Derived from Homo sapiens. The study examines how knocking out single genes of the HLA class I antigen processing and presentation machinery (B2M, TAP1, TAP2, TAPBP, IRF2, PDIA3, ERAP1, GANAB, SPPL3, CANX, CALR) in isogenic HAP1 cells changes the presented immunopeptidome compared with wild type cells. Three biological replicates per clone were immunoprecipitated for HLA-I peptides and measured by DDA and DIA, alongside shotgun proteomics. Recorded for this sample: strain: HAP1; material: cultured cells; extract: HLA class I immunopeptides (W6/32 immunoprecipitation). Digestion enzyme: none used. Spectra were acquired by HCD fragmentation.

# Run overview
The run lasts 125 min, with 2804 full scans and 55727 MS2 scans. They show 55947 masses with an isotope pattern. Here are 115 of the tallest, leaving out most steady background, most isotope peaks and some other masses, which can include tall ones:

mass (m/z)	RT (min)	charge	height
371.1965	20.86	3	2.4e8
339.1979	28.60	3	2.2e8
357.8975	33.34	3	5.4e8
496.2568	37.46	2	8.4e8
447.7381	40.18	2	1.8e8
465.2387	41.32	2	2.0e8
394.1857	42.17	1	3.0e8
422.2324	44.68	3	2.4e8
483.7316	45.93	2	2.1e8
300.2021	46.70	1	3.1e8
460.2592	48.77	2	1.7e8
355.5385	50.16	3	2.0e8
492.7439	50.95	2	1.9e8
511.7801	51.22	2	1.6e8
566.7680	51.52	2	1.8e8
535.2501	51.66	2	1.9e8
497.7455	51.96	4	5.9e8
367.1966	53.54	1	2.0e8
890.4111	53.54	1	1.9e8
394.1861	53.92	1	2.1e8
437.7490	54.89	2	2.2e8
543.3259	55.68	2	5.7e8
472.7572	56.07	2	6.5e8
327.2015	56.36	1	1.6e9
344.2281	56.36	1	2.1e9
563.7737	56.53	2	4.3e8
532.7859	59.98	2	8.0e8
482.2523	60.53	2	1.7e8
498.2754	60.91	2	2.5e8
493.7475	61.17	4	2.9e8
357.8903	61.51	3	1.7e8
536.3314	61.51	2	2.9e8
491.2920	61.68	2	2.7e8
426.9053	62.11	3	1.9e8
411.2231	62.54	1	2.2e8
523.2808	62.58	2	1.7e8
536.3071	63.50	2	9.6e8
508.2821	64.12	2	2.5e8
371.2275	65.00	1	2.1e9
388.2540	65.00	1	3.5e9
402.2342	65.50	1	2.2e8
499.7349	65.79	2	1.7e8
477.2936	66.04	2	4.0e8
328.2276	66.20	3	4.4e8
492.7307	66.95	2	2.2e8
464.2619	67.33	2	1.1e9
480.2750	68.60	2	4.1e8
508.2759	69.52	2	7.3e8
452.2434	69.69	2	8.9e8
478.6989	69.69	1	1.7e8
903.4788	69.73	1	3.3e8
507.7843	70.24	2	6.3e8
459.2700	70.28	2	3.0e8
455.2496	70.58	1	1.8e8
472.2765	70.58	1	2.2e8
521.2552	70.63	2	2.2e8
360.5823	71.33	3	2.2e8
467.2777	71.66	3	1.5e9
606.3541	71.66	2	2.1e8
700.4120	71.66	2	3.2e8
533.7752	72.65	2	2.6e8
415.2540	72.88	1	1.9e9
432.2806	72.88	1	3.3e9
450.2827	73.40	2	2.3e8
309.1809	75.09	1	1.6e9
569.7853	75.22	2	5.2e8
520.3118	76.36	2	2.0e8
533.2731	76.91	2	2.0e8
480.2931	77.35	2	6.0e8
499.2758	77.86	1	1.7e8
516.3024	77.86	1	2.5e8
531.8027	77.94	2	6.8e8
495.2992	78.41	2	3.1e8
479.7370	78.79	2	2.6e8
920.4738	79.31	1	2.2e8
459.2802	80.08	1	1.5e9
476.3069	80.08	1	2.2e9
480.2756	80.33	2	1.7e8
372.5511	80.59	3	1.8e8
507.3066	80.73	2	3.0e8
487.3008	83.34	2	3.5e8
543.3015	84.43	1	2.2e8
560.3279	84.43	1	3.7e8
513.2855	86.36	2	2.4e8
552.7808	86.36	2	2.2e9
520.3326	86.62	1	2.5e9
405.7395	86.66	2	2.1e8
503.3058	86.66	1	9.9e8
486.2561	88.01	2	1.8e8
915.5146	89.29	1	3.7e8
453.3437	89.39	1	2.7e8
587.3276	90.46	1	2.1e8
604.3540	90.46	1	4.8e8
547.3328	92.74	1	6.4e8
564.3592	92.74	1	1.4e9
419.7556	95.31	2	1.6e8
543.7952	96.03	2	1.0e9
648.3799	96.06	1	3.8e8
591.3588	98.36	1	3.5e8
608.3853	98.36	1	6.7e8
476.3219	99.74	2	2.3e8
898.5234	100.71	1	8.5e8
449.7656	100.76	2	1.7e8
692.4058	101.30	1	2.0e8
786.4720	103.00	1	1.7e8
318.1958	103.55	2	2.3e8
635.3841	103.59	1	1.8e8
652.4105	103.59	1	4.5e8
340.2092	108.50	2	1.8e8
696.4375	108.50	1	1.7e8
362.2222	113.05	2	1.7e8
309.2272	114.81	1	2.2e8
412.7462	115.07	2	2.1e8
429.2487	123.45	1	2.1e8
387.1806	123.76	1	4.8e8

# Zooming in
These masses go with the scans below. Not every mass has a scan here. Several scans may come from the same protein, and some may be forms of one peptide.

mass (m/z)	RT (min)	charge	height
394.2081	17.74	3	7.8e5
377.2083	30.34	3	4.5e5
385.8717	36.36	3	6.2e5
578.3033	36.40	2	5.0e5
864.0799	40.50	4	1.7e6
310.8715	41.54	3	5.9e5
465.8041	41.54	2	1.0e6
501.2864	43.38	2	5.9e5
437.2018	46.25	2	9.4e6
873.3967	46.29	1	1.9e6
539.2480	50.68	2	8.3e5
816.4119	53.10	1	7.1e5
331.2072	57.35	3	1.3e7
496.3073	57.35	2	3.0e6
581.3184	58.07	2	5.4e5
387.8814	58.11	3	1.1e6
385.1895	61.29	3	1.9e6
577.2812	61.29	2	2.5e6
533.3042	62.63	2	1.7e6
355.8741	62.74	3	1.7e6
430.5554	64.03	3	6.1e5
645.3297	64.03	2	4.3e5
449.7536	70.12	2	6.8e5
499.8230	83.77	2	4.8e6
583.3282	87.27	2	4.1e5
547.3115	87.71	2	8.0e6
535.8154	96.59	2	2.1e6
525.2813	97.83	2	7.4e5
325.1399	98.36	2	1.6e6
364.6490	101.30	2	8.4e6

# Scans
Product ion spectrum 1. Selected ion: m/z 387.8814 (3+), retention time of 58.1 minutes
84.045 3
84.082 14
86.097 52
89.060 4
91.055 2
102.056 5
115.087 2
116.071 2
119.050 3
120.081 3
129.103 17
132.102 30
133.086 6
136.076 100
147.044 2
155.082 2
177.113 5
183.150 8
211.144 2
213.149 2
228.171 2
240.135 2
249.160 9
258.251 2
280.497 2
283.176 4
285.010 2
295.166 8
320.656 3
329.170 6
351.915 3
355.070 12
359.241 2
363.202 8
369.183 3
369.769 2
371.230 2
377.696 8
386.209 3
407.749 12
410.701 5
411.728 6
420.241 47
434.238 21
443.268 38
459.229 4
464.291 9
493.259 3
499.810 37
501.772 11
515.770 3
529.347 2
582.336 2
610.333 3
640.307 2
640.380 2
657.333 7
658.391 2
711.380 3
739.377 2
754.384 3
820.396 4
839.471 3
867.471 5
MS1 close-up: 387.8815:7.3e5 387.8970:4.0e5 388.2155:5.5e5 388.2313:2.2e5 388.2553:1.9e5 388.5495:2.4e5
Fragment annotation:
132.102: y1 +L
295.166: y2 +Y
657.333: b5
329.170: b5^2
754.384: b6 +P
377.696: b6^2
867.471: b7 +I
434.238: b7^2
515.770: b8^2 +Y
240.135: b2-H2O
640.307: b5-NH3
320.656: b5-NH3^2
839.471: a7
183.150: PI-CO internal
211.144: PI internal
84.045: immonium E-H2O
84.082: immonium K-NH3
86.097: immonium L/I
102.056: immonium E
136.076: immonium Y
Proposed peptides: {"KEQRDPIYL": "secure"}
Protein: Disks large homolog 5 (DLG5, Q8TDM6)

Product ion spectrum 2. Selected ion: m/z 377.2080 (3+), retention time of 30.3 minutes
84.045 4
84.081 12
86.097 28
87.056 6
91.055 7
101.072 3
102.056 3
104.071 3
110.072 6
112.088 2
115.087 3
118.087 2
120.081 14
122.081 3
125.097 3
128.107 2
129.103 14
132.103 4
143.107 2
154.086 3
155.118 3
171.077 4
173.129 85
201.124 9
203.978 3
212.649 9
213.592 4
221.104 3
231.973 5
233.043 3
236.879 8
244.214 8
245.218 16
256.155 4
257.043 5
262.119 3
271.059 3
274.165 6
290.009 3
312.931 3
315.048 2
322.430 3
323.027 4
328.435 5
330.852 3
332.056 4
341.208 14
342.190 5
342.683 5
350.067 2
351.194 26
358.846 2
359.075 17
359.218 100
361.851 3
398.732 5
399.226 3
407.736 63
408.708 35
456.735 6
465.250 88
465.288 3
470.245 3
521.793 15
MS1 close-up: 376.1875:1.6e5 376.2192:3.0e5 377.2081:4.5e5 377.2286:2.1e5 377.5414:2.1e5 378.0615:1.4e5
Fragment annotation:
132.103: y1 +L
407.736: y6^2
465.250: y7^2 +D
521.793: y8^2 +L
201.124: b2 +SL
399.226: y6-NH3^2
456.735: y7-NH3^2
173.129: a2
84.045: immonium Q-NH3
86.097: immonium L/I
87.056: immonium N
101.072: immonium Q
112.088: immonium R-NH3
Proposed peptides: {"SLDQRNQRL": "secure"}
Protein: COP9 signalosome complex subunit 7a (COPS7A, Q9UBW8)

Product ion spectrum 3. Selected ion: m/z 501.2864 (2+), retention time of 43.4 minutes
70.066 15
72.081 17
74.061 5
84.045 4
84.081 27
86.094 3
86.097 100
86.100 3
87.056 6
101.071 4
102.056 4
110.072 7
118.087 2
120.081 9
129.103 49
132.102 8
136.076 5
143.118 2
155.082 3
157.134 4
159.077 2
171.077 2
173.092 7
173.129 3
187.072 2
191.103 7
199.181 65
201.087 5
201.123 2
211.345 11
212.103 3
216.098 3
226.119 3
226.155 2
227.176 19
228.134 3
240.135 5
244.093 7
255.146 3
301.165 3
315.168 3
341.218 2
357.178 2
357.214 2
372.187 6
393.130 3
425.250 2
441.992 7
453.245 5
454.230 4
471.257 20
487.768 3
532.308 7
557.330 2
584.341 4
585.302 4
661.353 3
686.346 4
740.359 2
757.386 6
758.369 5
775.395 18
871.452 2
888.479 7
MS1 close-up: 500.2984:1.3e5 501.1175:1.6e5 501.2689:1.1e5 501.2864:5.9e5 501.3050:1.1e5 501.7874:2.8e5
Fragment annotation:
191.103: y2 +TA
532.308: y5 +KVN
661.353: y6 +E
775.395: y7 +N
888.479: y8 +L
227.176: b2 +IL
341.218: b3 +N
173.092: y2-H2O
757.386: y7-H2O
758.369: y7-NH3
871.452: y8-NH3
199.181: a2
216.098: NT internal
228.134: LN internal
244.093: NE internal
315.168: VNT internal
357.178: LNE internal
357.214: EKV internal
372.187: NEK internal
471.257: NEKV internal
72.081: immonium V
74.061: immonium T
84.045: immonium E-H2O
84.081: immonium K-NH3
86.097: immonium L/I
87.056: immonium N
102.056: immonium E
Proposed peptides: {"ILNEKVNTA": "probable", "LLNEKATNV": "outside chance"}
Protein: Threonine--tRNA ligase 2, cytoplasmic (TARS3, A2RTX5)

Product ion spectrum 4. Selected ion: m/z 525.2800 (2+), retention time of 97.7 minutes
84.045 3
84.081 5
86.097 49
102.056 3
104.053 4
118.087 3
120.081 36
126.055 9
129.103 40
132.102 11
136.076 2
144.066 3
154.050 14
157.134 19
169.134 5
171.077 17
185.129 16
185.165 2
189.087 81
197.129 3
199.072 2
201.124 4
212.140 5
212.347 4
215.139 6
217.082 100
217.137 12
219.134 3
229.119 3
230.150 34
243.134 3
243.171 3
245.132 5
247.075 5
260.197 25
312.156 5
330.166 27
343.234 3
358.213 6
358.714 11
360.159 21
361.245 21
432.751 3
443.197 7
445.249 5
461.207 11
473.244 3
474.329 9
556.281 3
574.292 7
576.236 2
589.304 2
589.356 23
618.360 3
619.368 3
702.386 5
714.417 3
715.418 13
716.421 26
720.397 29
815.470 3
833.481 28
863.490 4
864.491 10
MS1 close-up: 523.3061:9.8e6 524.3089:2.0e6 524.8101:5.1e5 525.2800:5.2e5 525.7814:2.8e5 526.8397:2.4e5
Fragment annotation:
132.102: y1 +L
260.197: y2 +K
361.245: y3 +T
474.329: y4 +I
589.356: y5 +D
720.397: y6 +M
833.481: y7 +L
217.082: b2 +SE
330.166: b3 +L
461.207: b4 +M
576.236: b5 +D
243.171: y2-NH3
343.234: y3-H2O
702.386: y6-H2O
815.470: y7-H2O
199.072: b2-H2O
312.156: b3-H2O
443.197: b4-H2O
189.087: a2
197.129: IT-H2O internal
201.124: DI-CO internal
212.140: TK-H2O internal
215.139: IT internal
217.137: LM-CO internal
229.119: DI internal
230.150: TK internal
243.134: EL internal
245.132: LM internal
247.075: MD internal
360.159: LMD internal
473.244: LMDI internal
84.045: immonium E-H2O
84.081: immonium K-NH3
86.097: immonium L/I
102.056: immonium E
104.053: immonium M
Proposed peptides: {"SELMDITKL": "secure"}
Protein: Nuclear pore complex protein Nup155 (NUP155, O75694)

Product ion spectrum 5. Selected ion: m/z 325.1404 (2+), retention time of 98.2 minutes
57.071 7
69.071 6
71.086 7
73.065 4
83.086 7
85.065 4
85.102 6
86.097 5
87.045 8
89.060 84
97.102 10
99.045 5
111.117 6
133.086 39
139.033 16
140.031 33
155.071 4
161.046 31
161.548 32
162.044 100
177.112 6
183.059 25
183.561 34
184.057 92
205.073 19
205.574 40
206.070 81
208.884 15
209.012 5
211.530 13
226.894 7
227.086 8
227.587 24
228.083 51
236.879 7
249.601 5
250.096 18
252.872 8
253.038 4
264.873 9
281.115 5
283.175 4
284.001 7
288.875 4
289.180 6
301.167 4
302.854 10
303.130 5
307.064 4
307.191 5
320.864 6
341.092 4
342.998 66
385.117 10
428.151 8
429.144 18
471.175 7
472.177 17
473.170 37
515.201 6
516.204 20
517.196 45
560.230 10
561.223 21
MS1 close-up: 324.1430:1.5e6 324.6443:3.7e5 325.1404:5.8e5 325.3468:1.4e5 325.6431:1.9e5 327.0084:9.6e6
Fragment annotation: no ion series assigned
Proposed peptides: unknown

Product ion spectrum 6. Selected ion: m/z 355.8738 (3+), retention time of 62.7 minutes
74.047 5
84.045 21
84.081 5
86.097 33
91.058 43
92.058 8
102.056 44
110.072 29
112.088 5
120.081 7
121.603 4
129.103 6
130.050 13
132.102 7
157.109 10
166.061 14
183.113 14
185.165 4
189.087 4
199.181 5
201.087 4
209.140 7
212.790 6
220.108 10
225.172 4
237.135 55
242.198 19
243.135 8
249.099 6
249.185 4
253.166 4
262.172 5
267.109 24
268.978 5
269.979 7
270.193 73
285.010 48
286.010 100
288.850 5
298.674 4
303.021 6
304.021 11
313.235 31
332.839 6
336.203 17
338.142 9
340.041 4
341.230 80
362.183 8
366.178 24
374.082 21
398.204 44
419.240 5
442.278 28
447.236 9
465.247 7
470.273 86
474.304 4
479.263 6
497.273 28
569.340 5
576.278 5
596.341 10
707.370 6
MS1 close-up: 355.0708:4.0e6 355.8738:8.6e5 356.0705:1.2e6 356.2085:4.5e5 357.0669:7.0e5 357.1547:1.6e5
Fragment annotation:
132.102: y1 +L
398.204: y3 +HE
497.273: y4 +V
596.341: y5 +V
298.674: y5^2
270.193: b2 +RL
341.230: b3 +A
470.273: b4 +E
569.340: b5 +V
243.135: y2-H2O
479.263: y4-H2O
707.370: y6-H2O
253.166: b2-NH3
242.198: a2
313.235: a3
442.278: a4
201.087: AE internal
209.140: VH-CO internal
237.135: VH internal
249.099: HE-H2O internal
267.109: HE internal
336.203: VVH internal
366.178: VHE internal
465.247: EVVH internal
84.045: immonium E-H2O
86.097: immonium L/I
102.056: immonium E
110.072: immonium H
112.088: immonium R-NH3
Proposed peptides: {"RLAEVVHEL": "secure"}
Protein: Cyclin-D-binding Myb-like transcription factor 1 (DMTF1, Q9Y222)

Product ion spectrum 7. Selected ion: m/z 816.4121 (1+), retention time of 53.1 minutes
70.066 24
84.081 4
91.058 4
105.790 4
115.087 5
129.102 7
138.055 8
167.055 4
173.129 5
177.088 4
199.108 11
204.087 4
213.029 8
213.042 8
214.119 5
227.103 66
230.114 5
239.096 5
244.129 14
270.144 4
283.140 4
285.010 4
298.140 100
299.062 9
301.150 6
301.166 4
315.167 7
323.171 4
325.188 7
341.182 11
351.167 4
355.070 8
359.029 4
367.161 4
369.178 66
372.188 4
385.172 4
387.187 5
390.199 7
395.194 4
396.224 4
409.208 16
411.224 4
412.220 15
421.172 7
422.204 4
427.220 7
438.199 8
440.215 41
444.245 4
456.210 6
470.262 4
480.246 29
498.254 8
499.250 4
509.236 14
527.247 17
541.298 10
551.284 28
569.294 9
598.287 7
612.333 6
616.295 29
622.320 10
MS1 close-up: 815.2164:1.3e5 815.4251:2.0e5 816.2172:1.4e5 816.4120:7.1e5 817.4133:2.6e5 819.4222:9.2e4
Fragment annotation:
177.088: y2 +SA
390.199: y5 +AAA
616.295: y7 +PE
427.220: b4
498.254: b5 +A
569.294: b6 +A
230.114: y3-H2O
301.150: y4-H2O
372.188: y5-H2O
598.287: y7-H2O
409.208: b4-H2O
480.246: b5-H2O
551.284: b6-H2O
622.320: b7-H2O
173.129: a2
470.262: a5
541.298: a6
214.119: AAA internal
298.140: PEA internal
369.178: PEAA internal
411.224: LPEA internal
440.215: PEAAA internal
527.247: PEAAAS internal
70.066: immonium P
Proposed peptides: {"SLPEAAASA": "secure"}
Protein: TRPM8 channel-associated factor 1 (TCAF1, Q9Y4C2)

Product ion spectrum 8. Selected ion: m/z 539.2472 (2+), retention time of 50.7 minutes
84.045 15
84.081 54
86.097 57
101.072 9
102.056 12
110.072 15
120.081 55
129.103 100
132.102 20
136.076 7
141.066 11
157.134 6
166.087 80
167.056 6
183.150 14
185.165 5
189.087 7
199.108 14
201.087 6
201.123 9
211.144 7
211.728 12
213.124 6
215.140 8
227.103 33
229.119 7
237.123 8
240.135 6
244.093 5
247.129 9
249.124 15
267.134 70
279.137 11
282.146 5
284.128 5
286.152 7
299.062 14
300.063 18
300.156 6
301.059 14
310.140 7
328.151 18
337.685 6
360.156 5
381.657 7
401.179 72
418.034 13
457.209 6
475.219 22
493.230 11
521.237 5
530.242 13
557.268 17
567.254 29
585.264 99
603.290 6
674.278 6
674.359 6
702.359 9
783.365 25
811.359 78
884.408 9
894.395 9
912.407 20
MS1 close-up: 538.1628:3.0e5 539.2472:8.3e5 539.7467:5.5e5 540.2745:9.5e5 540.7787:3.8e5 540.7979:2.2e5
Fragment annotation:
166.087: y1 +F
267.134: y2 +T
493.230: y4 +PE
286.152: b2 +RE
401.179: b3 +D
585.264: b5 +PS
811.359: b7 +PE
912.407: b8 +T
249.124: y2-H2O
475.219: y4-H2O
567.254: b5-H2O
284.128: b5-H2O^2
894.395: b8-H2O
557.268: a5
783.365: a7
884.408: a8
530.242: precursor-H2O^2
199.108: PE-CO internal
227.103: PE internal
282.146: PSP internal
310.140: PET-H2O internal
328.151: PET internal
84.045: immonium E-H2O
102.056: immonium E
120.081: immonium F
Proposed peptides: {"REDPSPETF": "secure"}
Protein: Zinc finger and SCAN domain-containing protein 25 (ZSCAN25, Q6NSZ9)

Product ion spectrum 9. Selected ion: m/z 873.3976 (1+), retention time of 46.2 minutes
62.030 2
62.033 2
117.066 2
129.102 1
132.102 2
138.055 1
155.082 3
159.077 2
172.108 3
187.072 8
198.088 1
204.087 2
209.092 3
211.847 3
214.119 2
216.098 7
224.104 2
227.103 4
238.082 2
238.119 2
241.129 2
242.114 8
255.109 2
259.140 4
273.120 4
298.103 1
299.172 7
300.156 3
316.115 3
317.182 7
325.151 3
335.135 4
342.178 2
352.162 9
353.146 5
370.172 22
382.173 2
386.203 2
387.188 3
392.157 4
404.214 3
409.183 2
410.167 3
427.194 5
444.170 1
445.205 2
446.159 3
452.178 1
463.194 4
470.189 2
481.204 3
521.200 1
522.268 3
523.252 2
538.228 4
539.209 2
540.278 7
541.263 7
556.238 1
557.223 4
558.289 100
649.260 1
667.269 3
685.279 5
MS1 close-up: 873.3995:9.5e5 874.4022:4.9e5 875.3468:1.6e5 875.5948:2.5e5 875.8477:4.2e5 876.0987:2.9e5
Fragment annotation:
132.102: y1 +L
317.182: y3 +QG
404.214: y4 +S
558.289: y6 +PG
187.072: b2 +GE
316.115: b3 +E
470.189: b5 +PG
557.223: b6 +S
685.279: b7 +Q
299.172: y3-H2O
386.203: y4-H2O
387.188: y4-NH3
540.278: y6-H2O
541.263: y6-NH3
452.178: b5-H2O
539.209: b6-H2O
667.269: b7-H2O
159.077: a2
155.082: PG internal
198.088: SQ-H2O internal
209.092: EP-H2O internal
216.098: SQ internal
224.104: PGS-H2O internal
227.103: EP internal
242.114: PGS internal
255.109: GSQ-H2O internal
273.120: GSQ internal
370.172: PGSQ internal
427.194: PGSQG internal
Proposed peptides: {"GEEPGSQGL": "secure"}
Protein: Protein phosphatase 1G (PPM1G, O15355)

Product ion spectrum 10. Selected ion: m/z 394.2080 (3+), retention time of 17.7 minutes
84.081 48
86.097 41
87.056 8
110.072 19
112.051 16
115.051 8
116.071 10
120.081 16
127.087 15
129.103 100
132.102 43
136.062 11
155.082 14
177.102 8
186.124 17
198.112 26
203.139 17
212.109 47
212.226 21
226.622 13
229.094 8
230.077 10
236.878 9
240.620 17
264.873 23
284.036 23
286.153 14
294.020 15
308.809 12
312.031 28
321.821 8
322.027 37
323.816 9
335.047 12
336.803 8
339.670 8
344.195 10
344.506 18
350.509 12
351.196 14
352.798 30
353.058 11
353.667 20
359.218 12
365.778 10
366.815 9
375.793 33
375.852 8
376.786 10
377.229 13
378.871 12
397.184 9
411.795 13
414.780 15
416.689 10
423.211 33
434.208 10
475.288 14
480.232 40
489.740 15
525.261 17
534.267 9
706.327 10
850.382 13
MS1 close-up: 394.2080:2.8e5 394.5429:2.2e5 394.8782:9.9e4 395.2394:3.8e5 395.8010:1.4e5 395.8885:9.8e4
Fragment annotation:
132.102: y1 +L
203.139: y2 +A
475.288: y5 +SGK
351.196: y7^2 +PE
286.153: b2 +RE
423.211: b3 +H
212.109: b3^2
480.232: b4 +G
240.620: b4^2
706.327: b6 +PE
353.667: b6^2
397.184: b7^2 +S
850.382: b8 +G
489.740: b9^2 +K
525.261: b10^2 +A
416.689: b8-H2O^2
344.195: SGKA internal
84.081: immonium K-NH3
86.097: immonium L/I
110.072: immonium H
Proposed peptides: {"REHGPESGKAL": "secure"}
Protein: Zinc finger and SCAN domain-containing protein 25 (ZSCAN25, Q6NSZ9)

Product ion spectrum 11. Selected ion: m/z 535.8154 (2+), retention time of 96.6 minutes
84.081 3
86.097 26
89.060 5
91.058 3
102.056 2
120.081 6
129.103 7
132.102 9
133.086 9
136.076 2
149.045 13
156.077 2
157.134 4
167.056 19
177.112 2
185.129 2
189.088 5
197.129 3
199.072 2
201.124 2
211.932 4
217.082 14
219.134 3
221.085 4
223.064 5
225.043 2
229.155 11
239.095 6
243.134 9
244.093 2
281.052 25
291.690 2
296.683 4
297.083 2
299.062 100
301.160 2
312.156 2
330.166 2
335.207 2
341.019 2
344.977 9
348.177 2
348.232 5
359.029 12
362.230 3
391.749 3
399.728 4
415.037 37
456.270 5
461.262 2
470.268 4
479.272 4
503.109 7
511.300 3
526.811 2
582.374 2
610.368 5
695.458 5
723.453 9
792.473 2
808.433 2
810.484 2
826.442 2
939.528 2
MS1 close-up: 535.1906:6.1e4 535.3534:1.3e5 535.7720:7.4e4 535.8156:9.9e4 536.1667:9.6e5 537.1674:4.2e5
Fragment annotation:
132.102: y1 +L
348.177: y3 +SE
461.262: y4 +L
479.272: y8^2
511.300: b4
610.368: b5 +V
723.453: b6 +L
362.230: b6^2
810.484: b7 +S
939.528: b8 +E
470.268: b8^2
243.134: y2-H2O
330.166: y3-H2O
296.683: b5-H2O^2
792.473: b7-H2O
582.374: a5
695.458: a6
526.811: precursor-H2O^2
86.097: immonium L/I
102.056: immonium E
120.081: immonium F
Proposed peptides: {"IFLHVLSEL": "secure"}
Protein: E3 ubiquitin-protein ligase TTC3 (TTC3, P53804)

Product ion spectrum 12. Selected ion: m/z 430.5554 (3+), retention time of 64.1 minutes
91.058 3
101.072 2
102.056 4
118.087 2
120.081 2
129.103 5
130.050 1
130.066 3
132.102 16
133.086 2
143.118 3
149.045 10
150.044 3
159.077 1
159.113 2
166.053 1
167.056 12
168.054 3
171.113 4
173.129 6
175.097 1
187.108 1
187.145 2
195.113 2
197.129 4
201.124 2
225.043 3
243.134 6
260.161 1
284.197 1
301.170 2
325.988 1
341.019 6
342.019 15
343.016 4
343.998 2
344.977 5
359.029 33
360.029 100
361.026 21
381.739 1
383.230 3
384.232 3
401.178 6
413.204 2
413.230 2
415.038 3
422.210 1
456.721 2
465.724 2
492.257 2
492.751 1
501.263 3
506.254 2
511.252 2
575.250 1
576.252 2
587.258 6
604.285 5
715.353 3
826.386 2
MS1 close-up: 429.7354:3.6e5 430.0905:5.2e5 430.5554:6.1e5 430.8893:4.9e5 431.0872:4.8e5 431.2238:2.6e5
Fragment annotation:
132.102: y1 +L
401.178: b3 +RED
587.258: b4 +W
715.353: b5 +K
422.210: b6^2 +Q
465.724: b7^2 +S
243.134: y2-H2O
826.386: b6-NH3
413.204: b6-H2O^2
456.721: b7-H2O^2
506.254: b8-H2O^2
101.072: immonium Q
102.056: immonium E
Proposed peptides: {"REDWKQSVEL": "probable"}
Protein: Kinesin-associated protein 3 (KIFAP3, Q92845)

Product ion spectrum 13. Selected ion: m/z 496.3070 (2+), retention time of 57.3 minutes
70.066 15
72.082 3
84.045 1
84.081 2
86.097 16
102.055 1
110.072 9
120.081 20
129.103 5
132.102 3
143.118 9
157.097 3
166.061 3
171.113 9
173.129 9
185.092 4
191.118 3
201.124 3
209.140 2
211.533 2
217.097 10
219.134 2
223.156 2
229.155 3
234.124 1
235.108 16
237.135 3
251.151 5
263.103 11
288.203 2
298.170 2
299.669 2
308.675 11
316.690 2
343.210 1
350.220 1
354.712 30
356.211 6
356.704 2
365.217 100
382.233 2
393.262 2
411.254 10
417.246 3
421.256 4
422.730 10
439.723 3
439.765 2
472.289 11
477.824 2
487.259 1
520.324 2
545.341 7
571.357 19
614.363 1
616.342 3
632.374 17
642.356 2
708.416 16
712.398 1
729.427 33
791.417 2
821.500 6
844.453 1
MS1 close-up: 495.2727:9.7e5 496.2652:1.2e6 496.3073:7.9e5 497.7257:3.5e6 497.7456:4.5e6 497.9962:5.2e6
Fragment annotation:
472.289: y4
571.357: y5 +V
708.416: y6 +H
354.712: y6^2
821.500: y7 +I
411.254: y7^2
171.113: b2 +GI
421.256: b4 +IH
520.324: b5 +V
143.118: a2
393.262: a4
350.220: IHV internal
70.066: immonium P
72.082: immonium V
86.097: immonium L/I
110.072: immonium H
Proposed peptides: {"GIIHVISRP": "probable"}
Protein: Stabilin-2 (STAB2, Q8WWQ8)

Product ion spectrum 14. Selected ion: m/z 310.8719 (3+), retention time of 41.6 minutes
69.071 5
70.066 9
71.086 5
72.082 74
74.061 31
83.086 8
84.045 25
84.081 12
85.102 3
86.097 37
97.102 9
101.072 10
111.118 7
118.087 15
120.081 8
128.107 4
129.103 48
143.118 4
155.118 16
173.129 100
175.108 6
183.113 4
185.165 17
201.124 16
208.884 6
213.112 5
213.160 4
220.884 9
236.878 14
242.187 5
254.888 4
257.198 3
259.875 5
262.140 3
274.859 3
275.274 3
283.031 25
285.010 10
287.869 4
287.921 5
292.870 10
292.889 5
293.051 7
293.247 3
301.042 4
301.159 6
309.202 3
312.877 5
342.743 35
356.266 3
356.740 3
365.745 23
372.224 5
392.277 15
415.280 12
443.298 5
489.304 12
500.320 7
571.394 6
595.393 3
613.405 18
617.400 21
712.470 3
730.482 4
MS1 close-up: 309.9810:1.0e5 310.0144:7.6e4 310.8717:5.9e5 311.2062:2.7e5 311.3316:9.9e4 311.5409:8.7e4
Fragment annotation:
118.087: y1 +V
175.108: y2 +G
262.140: y3 +S
489.304: y5 +KV
617.400: y6 +K
309.202: y6^2
730.482: y7 +L
365.745: y7^2
415.280: y8^2 +V
201.124: b2 +TV
712.470: y7-H2O
356.740: y7-H2O^2
183.113: b2-H2O
74.061: a1
173.129: a2
185.165: VL-CO internal
213.160: VL internal
242.187: LK internal
257.198: KK internal
356.266: KKV internal
372.224: KVSG internal
443.298: KKVS internal
72.082: immonium V
84.081: immonium K-NH3
86.097: immonium L/I
Proposed peptides: {"TVLKKVSGV": "secure"}
Protein: tRNA (guanine-N(7)-)-methyltransferase non-catalytic subunit WDR4 (WDR4, P57081)

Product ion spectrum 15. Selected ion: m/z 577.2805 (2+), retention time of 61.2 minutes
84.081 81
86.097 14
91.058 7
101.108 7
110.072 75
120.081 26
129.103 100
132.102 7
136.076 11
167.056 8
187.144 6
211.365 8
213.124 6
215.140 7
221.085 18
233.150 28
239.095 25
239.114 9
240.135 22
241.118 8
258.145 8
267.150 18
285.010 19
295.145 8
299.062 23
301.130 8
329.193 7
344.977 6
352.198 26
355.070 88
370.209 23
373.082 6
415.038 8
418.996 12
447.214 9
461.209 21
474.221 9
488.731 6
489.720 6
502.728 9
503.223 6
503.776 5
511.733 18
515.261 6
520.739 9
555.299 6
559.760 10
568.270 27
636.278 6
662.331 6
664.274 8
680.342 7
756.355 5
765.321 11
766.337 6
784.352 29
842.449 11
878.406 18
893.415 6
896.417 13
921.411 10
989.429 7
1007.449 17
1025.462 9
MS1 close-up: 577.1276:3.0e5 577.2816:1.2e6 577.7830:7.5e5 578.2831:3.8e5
Fragment annotation:
132.102: y1 +L
233.150: y2 +T
370.209: y3 +H
680.342: y5 +FY
896.417: y7 +TD
1025.462: y8 +E
258.145: b2 +KE
474.221: b4 +TD
784.352: b6 +FY
921.411: b7 +H
461.209: b7^2
511.733: b8^2 +T
215.140: y2-H2O
352.198: y3-H2O
515.261: y4-H2O
662.331: y5-H2O
878.406: y7-H2O
1007.449: y8-H2O
240.135: b2-H2O
241.118: b2-NH3
766.337: b6-H2O
502.728: b8-H2O^2
503.223: b8-NH3^2
101.108: a1
756.355: a6
893.415: a7
568.270: precursor-H2O^2
239.114: HT internal
301.130: YH internal
84.081: immonium K-NH3
86.097: immonium L/I
110.072: immonium H
120.081: immonium F
136.076: immonium Y
Proposed peptides: {"KETDFYHTL": "secure"}
Protein: Disks large homolog 5 (DLG5, Q8TDM6)

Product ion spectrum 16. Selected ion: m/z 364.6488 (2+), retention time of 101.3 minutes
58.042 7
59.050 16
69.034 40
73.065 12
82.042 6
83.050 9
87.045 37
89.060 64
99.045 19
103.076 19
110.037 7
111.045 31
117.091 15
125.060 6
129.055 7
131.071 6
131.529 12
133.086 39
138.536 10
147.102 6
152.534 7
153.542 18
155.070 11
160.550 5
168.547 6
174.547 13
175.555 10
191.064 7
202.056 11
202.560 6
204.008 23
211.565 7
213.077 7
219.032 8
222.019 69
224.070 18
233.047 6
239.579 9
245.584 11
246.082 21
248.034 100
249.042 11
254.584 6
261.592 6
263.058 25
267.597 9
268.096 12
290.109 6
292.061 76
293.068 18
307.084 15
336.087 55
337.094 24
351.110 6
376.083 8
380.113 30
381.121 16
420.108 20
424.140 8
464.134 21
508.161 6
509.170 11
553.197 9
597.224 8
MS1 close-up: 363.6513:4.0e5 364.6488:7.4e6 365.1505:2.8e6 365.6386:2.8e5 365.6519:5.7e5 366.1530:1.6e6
Fragment annotation: no ion series assigned
Proposed peptides: no confident match

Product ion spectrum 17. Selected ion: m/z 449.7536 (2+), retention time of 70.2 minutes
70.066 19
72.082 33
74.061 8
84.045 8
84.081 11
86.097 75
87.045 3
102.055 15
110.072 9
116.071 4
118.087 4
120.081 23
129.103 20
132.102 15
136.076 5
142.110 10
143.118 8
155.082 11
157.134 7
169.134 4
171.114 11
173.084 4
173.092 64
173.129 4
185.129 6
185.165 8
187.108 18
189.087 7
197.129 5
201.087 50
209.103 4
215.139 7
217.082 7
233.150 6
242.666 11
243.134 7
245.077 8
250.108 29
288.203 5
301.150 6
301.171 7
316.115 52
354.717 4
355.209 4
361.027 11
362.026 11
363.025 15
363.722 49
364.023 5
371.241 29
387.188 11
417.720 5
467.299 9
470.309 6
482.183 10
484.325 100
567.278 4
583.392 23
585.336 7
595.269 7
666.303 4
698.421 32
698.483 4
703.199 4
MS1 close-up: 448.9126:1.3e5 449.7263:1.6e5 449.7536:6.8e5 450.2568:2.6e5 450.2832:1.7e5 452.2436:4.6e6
Fragment annotation:
132.102: y1 +I
288.203: y2 +R
484.325: y4 +PV
242.666: y4^2
583.392: y5 +V
698.421: y6 +D
201.087: b2 +AE
316.115: b3 +D
467.299: y4-NH3
173.092: a2
169.134: VP-CO internal
197.129: VP internal
217.082: ED-CO internal
245.077: ED internal
70.066: immonium P
72.082: immonium V
84.045: immonium E-H2O
86.097: immonium L/I
102.055: immonium E
Proposed peptides: {"AEDVPVRI": "secure"}
Protein: E3 ubiquitin-protein ligase TTC3 (TTC3, P53804)

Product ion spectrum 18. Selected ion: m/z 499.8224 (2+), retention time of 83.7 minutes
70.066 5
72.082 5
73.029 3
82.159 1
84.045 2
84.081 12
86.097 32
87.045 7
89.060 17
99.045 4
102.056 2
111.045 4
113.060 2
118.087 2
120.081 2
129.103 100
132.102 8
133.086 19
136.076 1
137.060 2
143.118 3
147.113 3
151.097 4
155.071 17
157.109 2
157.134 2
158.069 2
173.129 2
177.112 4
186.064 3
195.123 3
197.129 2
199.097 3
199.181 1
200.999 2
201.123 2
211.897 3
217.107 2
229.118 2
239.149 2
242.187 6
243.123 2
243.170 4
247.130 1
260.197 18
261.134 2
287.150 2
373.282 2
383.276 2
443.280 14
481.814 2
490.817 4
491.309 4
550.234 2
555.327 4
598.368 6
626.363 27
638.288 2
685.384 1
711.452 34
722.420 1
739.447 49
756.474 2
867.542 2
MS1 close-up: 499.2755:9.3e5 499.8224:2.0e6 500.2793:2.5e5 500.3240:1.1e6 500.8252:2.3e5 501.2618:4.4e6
Fragment annotation:
132.102: y1 +L
260.197: y2 +K
373.282: y3 +L
383.276: b3 +RLL
555.327: b5 +DG
626.363: b6 +A
739.447: b7 +L
867.542: b8 +K
242.187: y2-H2O
243.170: y2-NH3
722.420: b7-NH3
598.368: a6
711.452: a7
490.817: precursor-H2O^2
491.309: precursor-NH3^2
84.081: immonium K-NH3
86.097: immonium L/I
Proposed peptides: {"RLLDGALKL": "probable"}
Protein: CLIP-associating protein 2 (CLASP2, O75122)

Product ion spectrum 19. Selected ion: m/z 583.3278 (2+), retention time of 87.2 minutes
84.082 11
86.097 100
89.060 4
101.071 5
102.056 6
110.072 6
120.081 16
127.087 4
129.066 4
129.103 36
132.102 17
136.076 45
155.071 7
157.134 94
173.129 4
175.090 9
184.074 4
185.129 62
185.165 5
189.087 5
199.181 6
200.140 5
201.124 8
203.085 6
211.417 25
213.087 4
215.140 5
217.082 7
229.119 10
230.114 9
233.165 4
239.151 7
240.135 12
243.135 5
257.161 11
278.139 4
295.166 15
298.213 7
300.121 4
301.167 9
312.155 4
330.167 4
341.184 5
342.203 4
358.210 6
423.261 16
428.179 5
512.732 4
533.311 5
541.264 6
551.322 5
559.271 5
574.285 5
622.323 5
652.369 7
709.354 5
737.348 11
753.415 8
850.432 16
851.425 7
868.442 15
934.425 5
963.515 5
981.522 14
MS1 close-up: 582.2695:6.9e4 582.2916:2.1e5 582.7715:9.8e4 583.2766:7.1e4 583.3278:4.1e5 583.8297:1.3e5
Fragment annotation:
132.102: y1 +L
295.166: y2 +Y
423.261: y3 +K
551.322: y4 +Q
652.369: y5 +T
753.415: y6 +T
868.442: y7 +D
981.522: y8 +L
185.129: b2 +AL
298.213: b3 +L
533.311: y4-H2O
850.432: y7-H2O
963.515: y8-H2O
157.134: a2
189.087: DT-CO internal
201.124: LD-CO internal
217.082: DT internal
229.119: LD internal
230.114: TQ internal
257.161: QK internal
312.155: LDT-H2O internal
330.167: LDT internal
342.203: LLD internal
358.210: TQK internal
84.082: immonium K-NH3
86.097: immonium L/I
101.071: immonium Q
136.076: immonium Y
Proposed peptides: {"ALLDTTQKYL": "secure"}
Protein: Zinc finger protein 562 (ZNF562, Q6V9R5)

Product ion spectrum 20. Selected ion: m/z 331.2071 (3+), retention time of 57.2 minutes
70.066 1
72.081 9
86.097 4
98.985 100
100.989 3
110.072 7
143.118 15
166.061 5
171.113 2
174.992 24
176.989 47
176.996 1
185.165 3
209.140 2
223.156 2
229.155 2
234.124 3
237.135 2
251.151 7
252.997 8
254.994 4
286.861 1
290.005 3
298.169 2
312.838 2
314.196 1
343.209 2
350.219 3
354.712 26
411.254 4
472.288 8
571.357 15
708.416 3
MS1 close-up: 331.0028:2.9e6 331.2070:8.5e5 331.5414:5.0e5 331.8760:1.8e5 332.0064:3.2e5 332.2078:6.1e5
The same neutral mass as scan 13, in a different charge state and at about the same time. Recurring here: that scan's b2, y4, y5, y6, y6^2 and y7^2.
Fragment annotation:
472.288: y4
571.357: y5 +V
708.416: y6 +H
354.712: y6^2
411.254: y7^2 +I
171.113: b2 +GI
143.118: a2
350.219: IHV internal
70.066: immonium P
72.081: immonium V
86.097: immonium L/I
110.072: immonium H
Proposed peptides: {"GIIHVISRP": "secure"}
Protein: Stabilin-2 (STAB2, Q8WWQ8)

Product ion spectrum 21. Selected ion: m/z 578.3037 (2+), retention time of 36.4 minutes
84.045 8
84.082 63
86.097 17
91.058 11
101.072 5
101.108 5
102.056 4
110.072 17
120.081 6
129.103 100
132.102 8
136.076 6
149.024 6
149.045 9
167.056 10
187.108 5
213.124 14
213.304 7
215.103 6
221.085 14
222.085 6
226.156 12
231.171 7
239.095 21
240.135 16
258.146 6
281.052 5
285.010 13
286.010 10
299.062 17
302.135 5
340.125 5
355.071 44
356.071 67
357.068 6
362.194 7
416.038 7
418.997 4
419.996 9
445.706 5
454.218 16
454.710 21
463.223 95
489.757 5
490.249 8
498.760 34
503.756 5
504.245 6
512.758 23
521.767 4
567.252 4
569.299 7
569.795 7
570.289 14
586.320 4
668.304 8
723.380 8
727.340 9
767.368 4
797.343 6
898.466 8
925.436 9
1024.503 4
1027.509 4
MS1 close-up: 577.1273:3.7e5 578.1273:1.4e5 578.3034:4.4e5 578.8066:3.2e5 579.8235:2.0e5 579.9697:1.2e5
Fragment annotation:
132.102: y1 +L
231.171: y2 +V
570.289: y5 +HSD
898.466: y8 +TVQ
1027.509: y9 +E
258.146: b2 +KE
586.320: b5 +TVQ
723.380: b6 +H
362.194: b6^2
925.436: b8 +SD
463.223: b8^2
1024.503: b9 +V
512.758: b9^2
240.135: b2-H2O
454.218: b8-H2O^2
454.710: b8-NH3^2
503.756: b9-H2O^2
504.245: b9-NH3^2
101.108: a1
569.299: precursor-H2O^2
569.795: precursor-NH3^2
302.135: SDV internal
340.125: HSD internal
84.045: immonium E-H2O
84.082: immonium K-NH3
86.097: immonium L/I
101.072: immonium Q
102.056: immonium E
110.072: immonium H
Proposed peptides: {"KETVQHSDVL": "secure"}
Protein: Pyrroline-5-carboxylate reductase 1, mitochondrial (PYCR1, P32322)

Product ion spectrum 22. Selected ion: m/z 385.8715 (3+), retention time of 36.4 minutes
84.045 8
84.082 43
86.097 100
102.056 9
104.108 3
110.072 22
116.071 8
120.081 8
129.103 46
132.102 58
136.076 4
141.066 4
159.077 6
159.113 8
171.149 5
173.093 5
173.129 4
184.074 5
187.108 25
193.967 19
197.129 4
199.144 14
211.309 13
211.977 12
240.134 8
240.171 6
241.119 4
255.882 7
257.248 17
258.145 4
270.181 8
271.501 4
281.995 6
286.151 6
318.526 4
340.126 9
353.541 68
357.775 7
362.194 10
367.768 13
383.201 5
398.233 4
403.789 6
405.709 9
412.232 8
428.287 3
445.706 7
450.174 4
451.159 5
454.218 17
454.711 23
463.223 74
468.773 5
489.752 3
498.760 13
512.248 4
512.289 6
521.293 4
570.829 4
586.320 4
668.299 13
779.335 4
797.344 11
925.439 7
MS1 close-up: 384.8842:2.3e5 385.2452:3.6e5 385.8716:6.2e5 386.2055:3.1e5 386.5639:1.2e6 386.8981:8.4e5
The same neutral mass as scan 21, in a different charge state and at about the same time. Recurring here: that scan's b2, b5, b6^2, b8, b8^2 and y1.
Fragment annotation:
132.102: y1 +L
258.145: b2 +KE
586.320: b5 +TVQ
362.194: b6^2 +H
405.709: b7^2 +S
925.439: b8 +D
463.223: b8^2
240.134: b2-H2O
241.119: b2-NH3
454.218: b8-H2O^2
454.711: b8-NH3^2
340.126: HSD internal
84.045: immonium E-H2O
84.082: immonium K-NH3
86.097: immonium L/I
102.056: immonium E
110.072: immonium H
Proposed peptides: {"KETVQHSDVL": "secure"}
Protein: Pyrroline-5-carboxylate reductase 1, mitochondrial (PYCR1, P32322)

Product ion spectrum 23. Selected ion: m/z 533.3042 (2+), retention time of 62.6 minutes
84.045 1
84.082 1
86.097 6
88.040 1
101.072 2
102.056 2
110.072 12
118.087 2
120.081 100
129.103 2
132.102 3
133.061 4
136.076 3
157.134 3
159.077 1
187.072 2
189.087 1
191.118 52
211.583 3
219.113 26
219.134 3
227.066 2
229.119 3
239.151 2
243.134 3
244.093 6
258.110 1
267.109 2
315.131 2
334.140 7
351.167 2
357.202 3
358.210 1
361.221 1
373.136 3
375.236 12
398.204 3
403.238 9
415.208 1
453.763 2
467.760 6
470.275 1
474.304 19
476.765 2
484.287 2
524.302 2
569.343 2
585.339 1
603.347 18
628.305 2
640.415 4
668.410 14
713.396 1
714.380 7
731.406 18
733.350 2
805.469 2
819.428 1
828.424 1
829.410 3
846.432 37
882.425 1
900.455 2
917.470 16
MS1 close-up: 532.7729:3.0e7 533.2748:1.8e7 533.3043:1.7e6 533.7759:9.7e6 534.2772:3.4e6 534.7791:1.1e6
Same neutral mass as scan 6, at another charge and at about the same time. Recurring here: that scan's b4, b5, y1 and y3.
Fragment annotation:
132.102: y1 +L
398.204: y3 +HE
470.275: b4
569.343: b5 +V
668.410: b6 +V
805.469: b7 +H
403.238: b7^2
467.760: b8^2 +E
243.134: y2-H2O
640.415: a6
524.302: precursor-H2O^2
84.045: immonium E-H2O
86.097: immonium L/I
102.056: immonium E
110.072: immonium H
Proposed peptides: {"RLAEVVHEL": "probable"}
Protein: Cyclin-D-binding Myb-like transcription factor 1 (DMTF1, Q9Y222)
Probably co-isolated: FADQEVRSL, 2+, precursor 532.77. Ions: b2 219.113, y2 219.134, b3 334.140, y3 375.236, y4 474.304, y5 603.347, y6 731.406, y7 846.432, y8 917.470

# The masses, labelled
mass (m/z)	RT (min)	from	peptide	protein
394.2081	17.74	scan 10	REHGPESGKAL	ZSCAN25
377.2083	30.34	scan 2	SLDQRNQRL	COPS7A
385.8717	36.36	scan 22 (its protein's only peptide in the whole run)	KETVQHSDVL	PYCR1 (rests on one peptide)
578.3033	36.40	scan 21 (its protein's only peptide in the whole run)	KETVQHSDVL	PYCR1 (rests on one peptide)
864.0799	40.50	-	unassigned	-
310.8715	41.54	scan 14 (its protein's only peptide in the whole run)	TVLKKVSGV	WDR4 (rests on one peptide)
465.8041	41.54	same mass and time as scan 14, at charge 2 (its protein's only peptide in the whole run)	TVLKKVSGV	WDR4 (rests on one peptide)
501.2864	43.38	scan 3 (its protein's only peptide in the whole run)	ILNEKVNTA	TARS3 (rests on one peptide)
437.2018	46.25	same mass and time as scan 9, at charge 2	GEEPGSQGL	PPM1G
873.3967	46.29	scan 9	GEEPGSQGL	PPM1G
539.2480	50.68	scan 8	REDPSPETF	ZSCAN25
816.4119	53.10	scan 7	SLPEAAASA	TCAF1
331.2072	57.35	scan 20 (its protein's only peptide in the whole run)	GIIHVISRP	STAB2 (rests on one peptide)
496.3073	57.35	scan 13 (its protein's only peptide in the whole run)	GIIHVISRP	STAB2 (rests on one peptide)
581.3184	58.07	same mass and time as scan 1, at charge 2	KEQRDPIYL	DLG5
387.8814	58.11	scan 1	KEQRDPIYL	DLG5
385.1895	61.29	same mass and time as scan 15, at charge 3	KETDFYHTL	DLG5
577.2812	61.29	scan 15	KETDFYHTL	DLG5
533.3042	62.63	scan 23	RLAEVVHEL	DMTF1
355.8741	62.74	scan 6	RLAEVVHEL	DMTF1
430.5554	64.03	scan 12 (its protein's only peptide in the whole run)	REDWKQSVEL	KIFAP3 (rests on one peptide)
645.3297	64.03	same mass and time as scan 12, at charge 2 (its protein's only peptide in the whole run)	REDWKQSVEL	KIFAP3 (rests on one peptide)
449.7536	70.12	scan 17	AEDVPVRI	TTC3
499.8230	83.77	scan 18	RLLDGALKL	CLASP2
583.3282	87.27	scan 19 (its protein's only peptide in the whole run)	ALLDTTQKYL	ZNF562 (rests on one peptide)
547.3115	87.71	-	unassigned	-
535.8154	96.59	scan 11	IFLHVLSEL	TTC3
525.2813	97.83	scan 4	SELMDITKL	NUP155
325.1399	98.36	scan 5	unassigned	-
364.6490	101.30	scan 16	unassigned	-

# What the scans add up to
- Scans 1 and 15: 2 peptides of Disks large homolog 5 (DLG5, Q8TDM6). These scans cover residues 221-229 and 1849-1857 of its 1919 residues.
- Scans 8 and 10: 2 peptides of Zinc finger and SCAN domain-containing protein 25 (ZSCAN25, Q6NSZ9). These scans cover residues 33-41 and 103-113 of its 544 residues.
- Scans 11 and 17: 2 peptides of E3 ubiquitin-protein ligase TTC3 (TTC3, P53804). These scans cover residues 888-896 and 1943-1950 of its 2025 residues.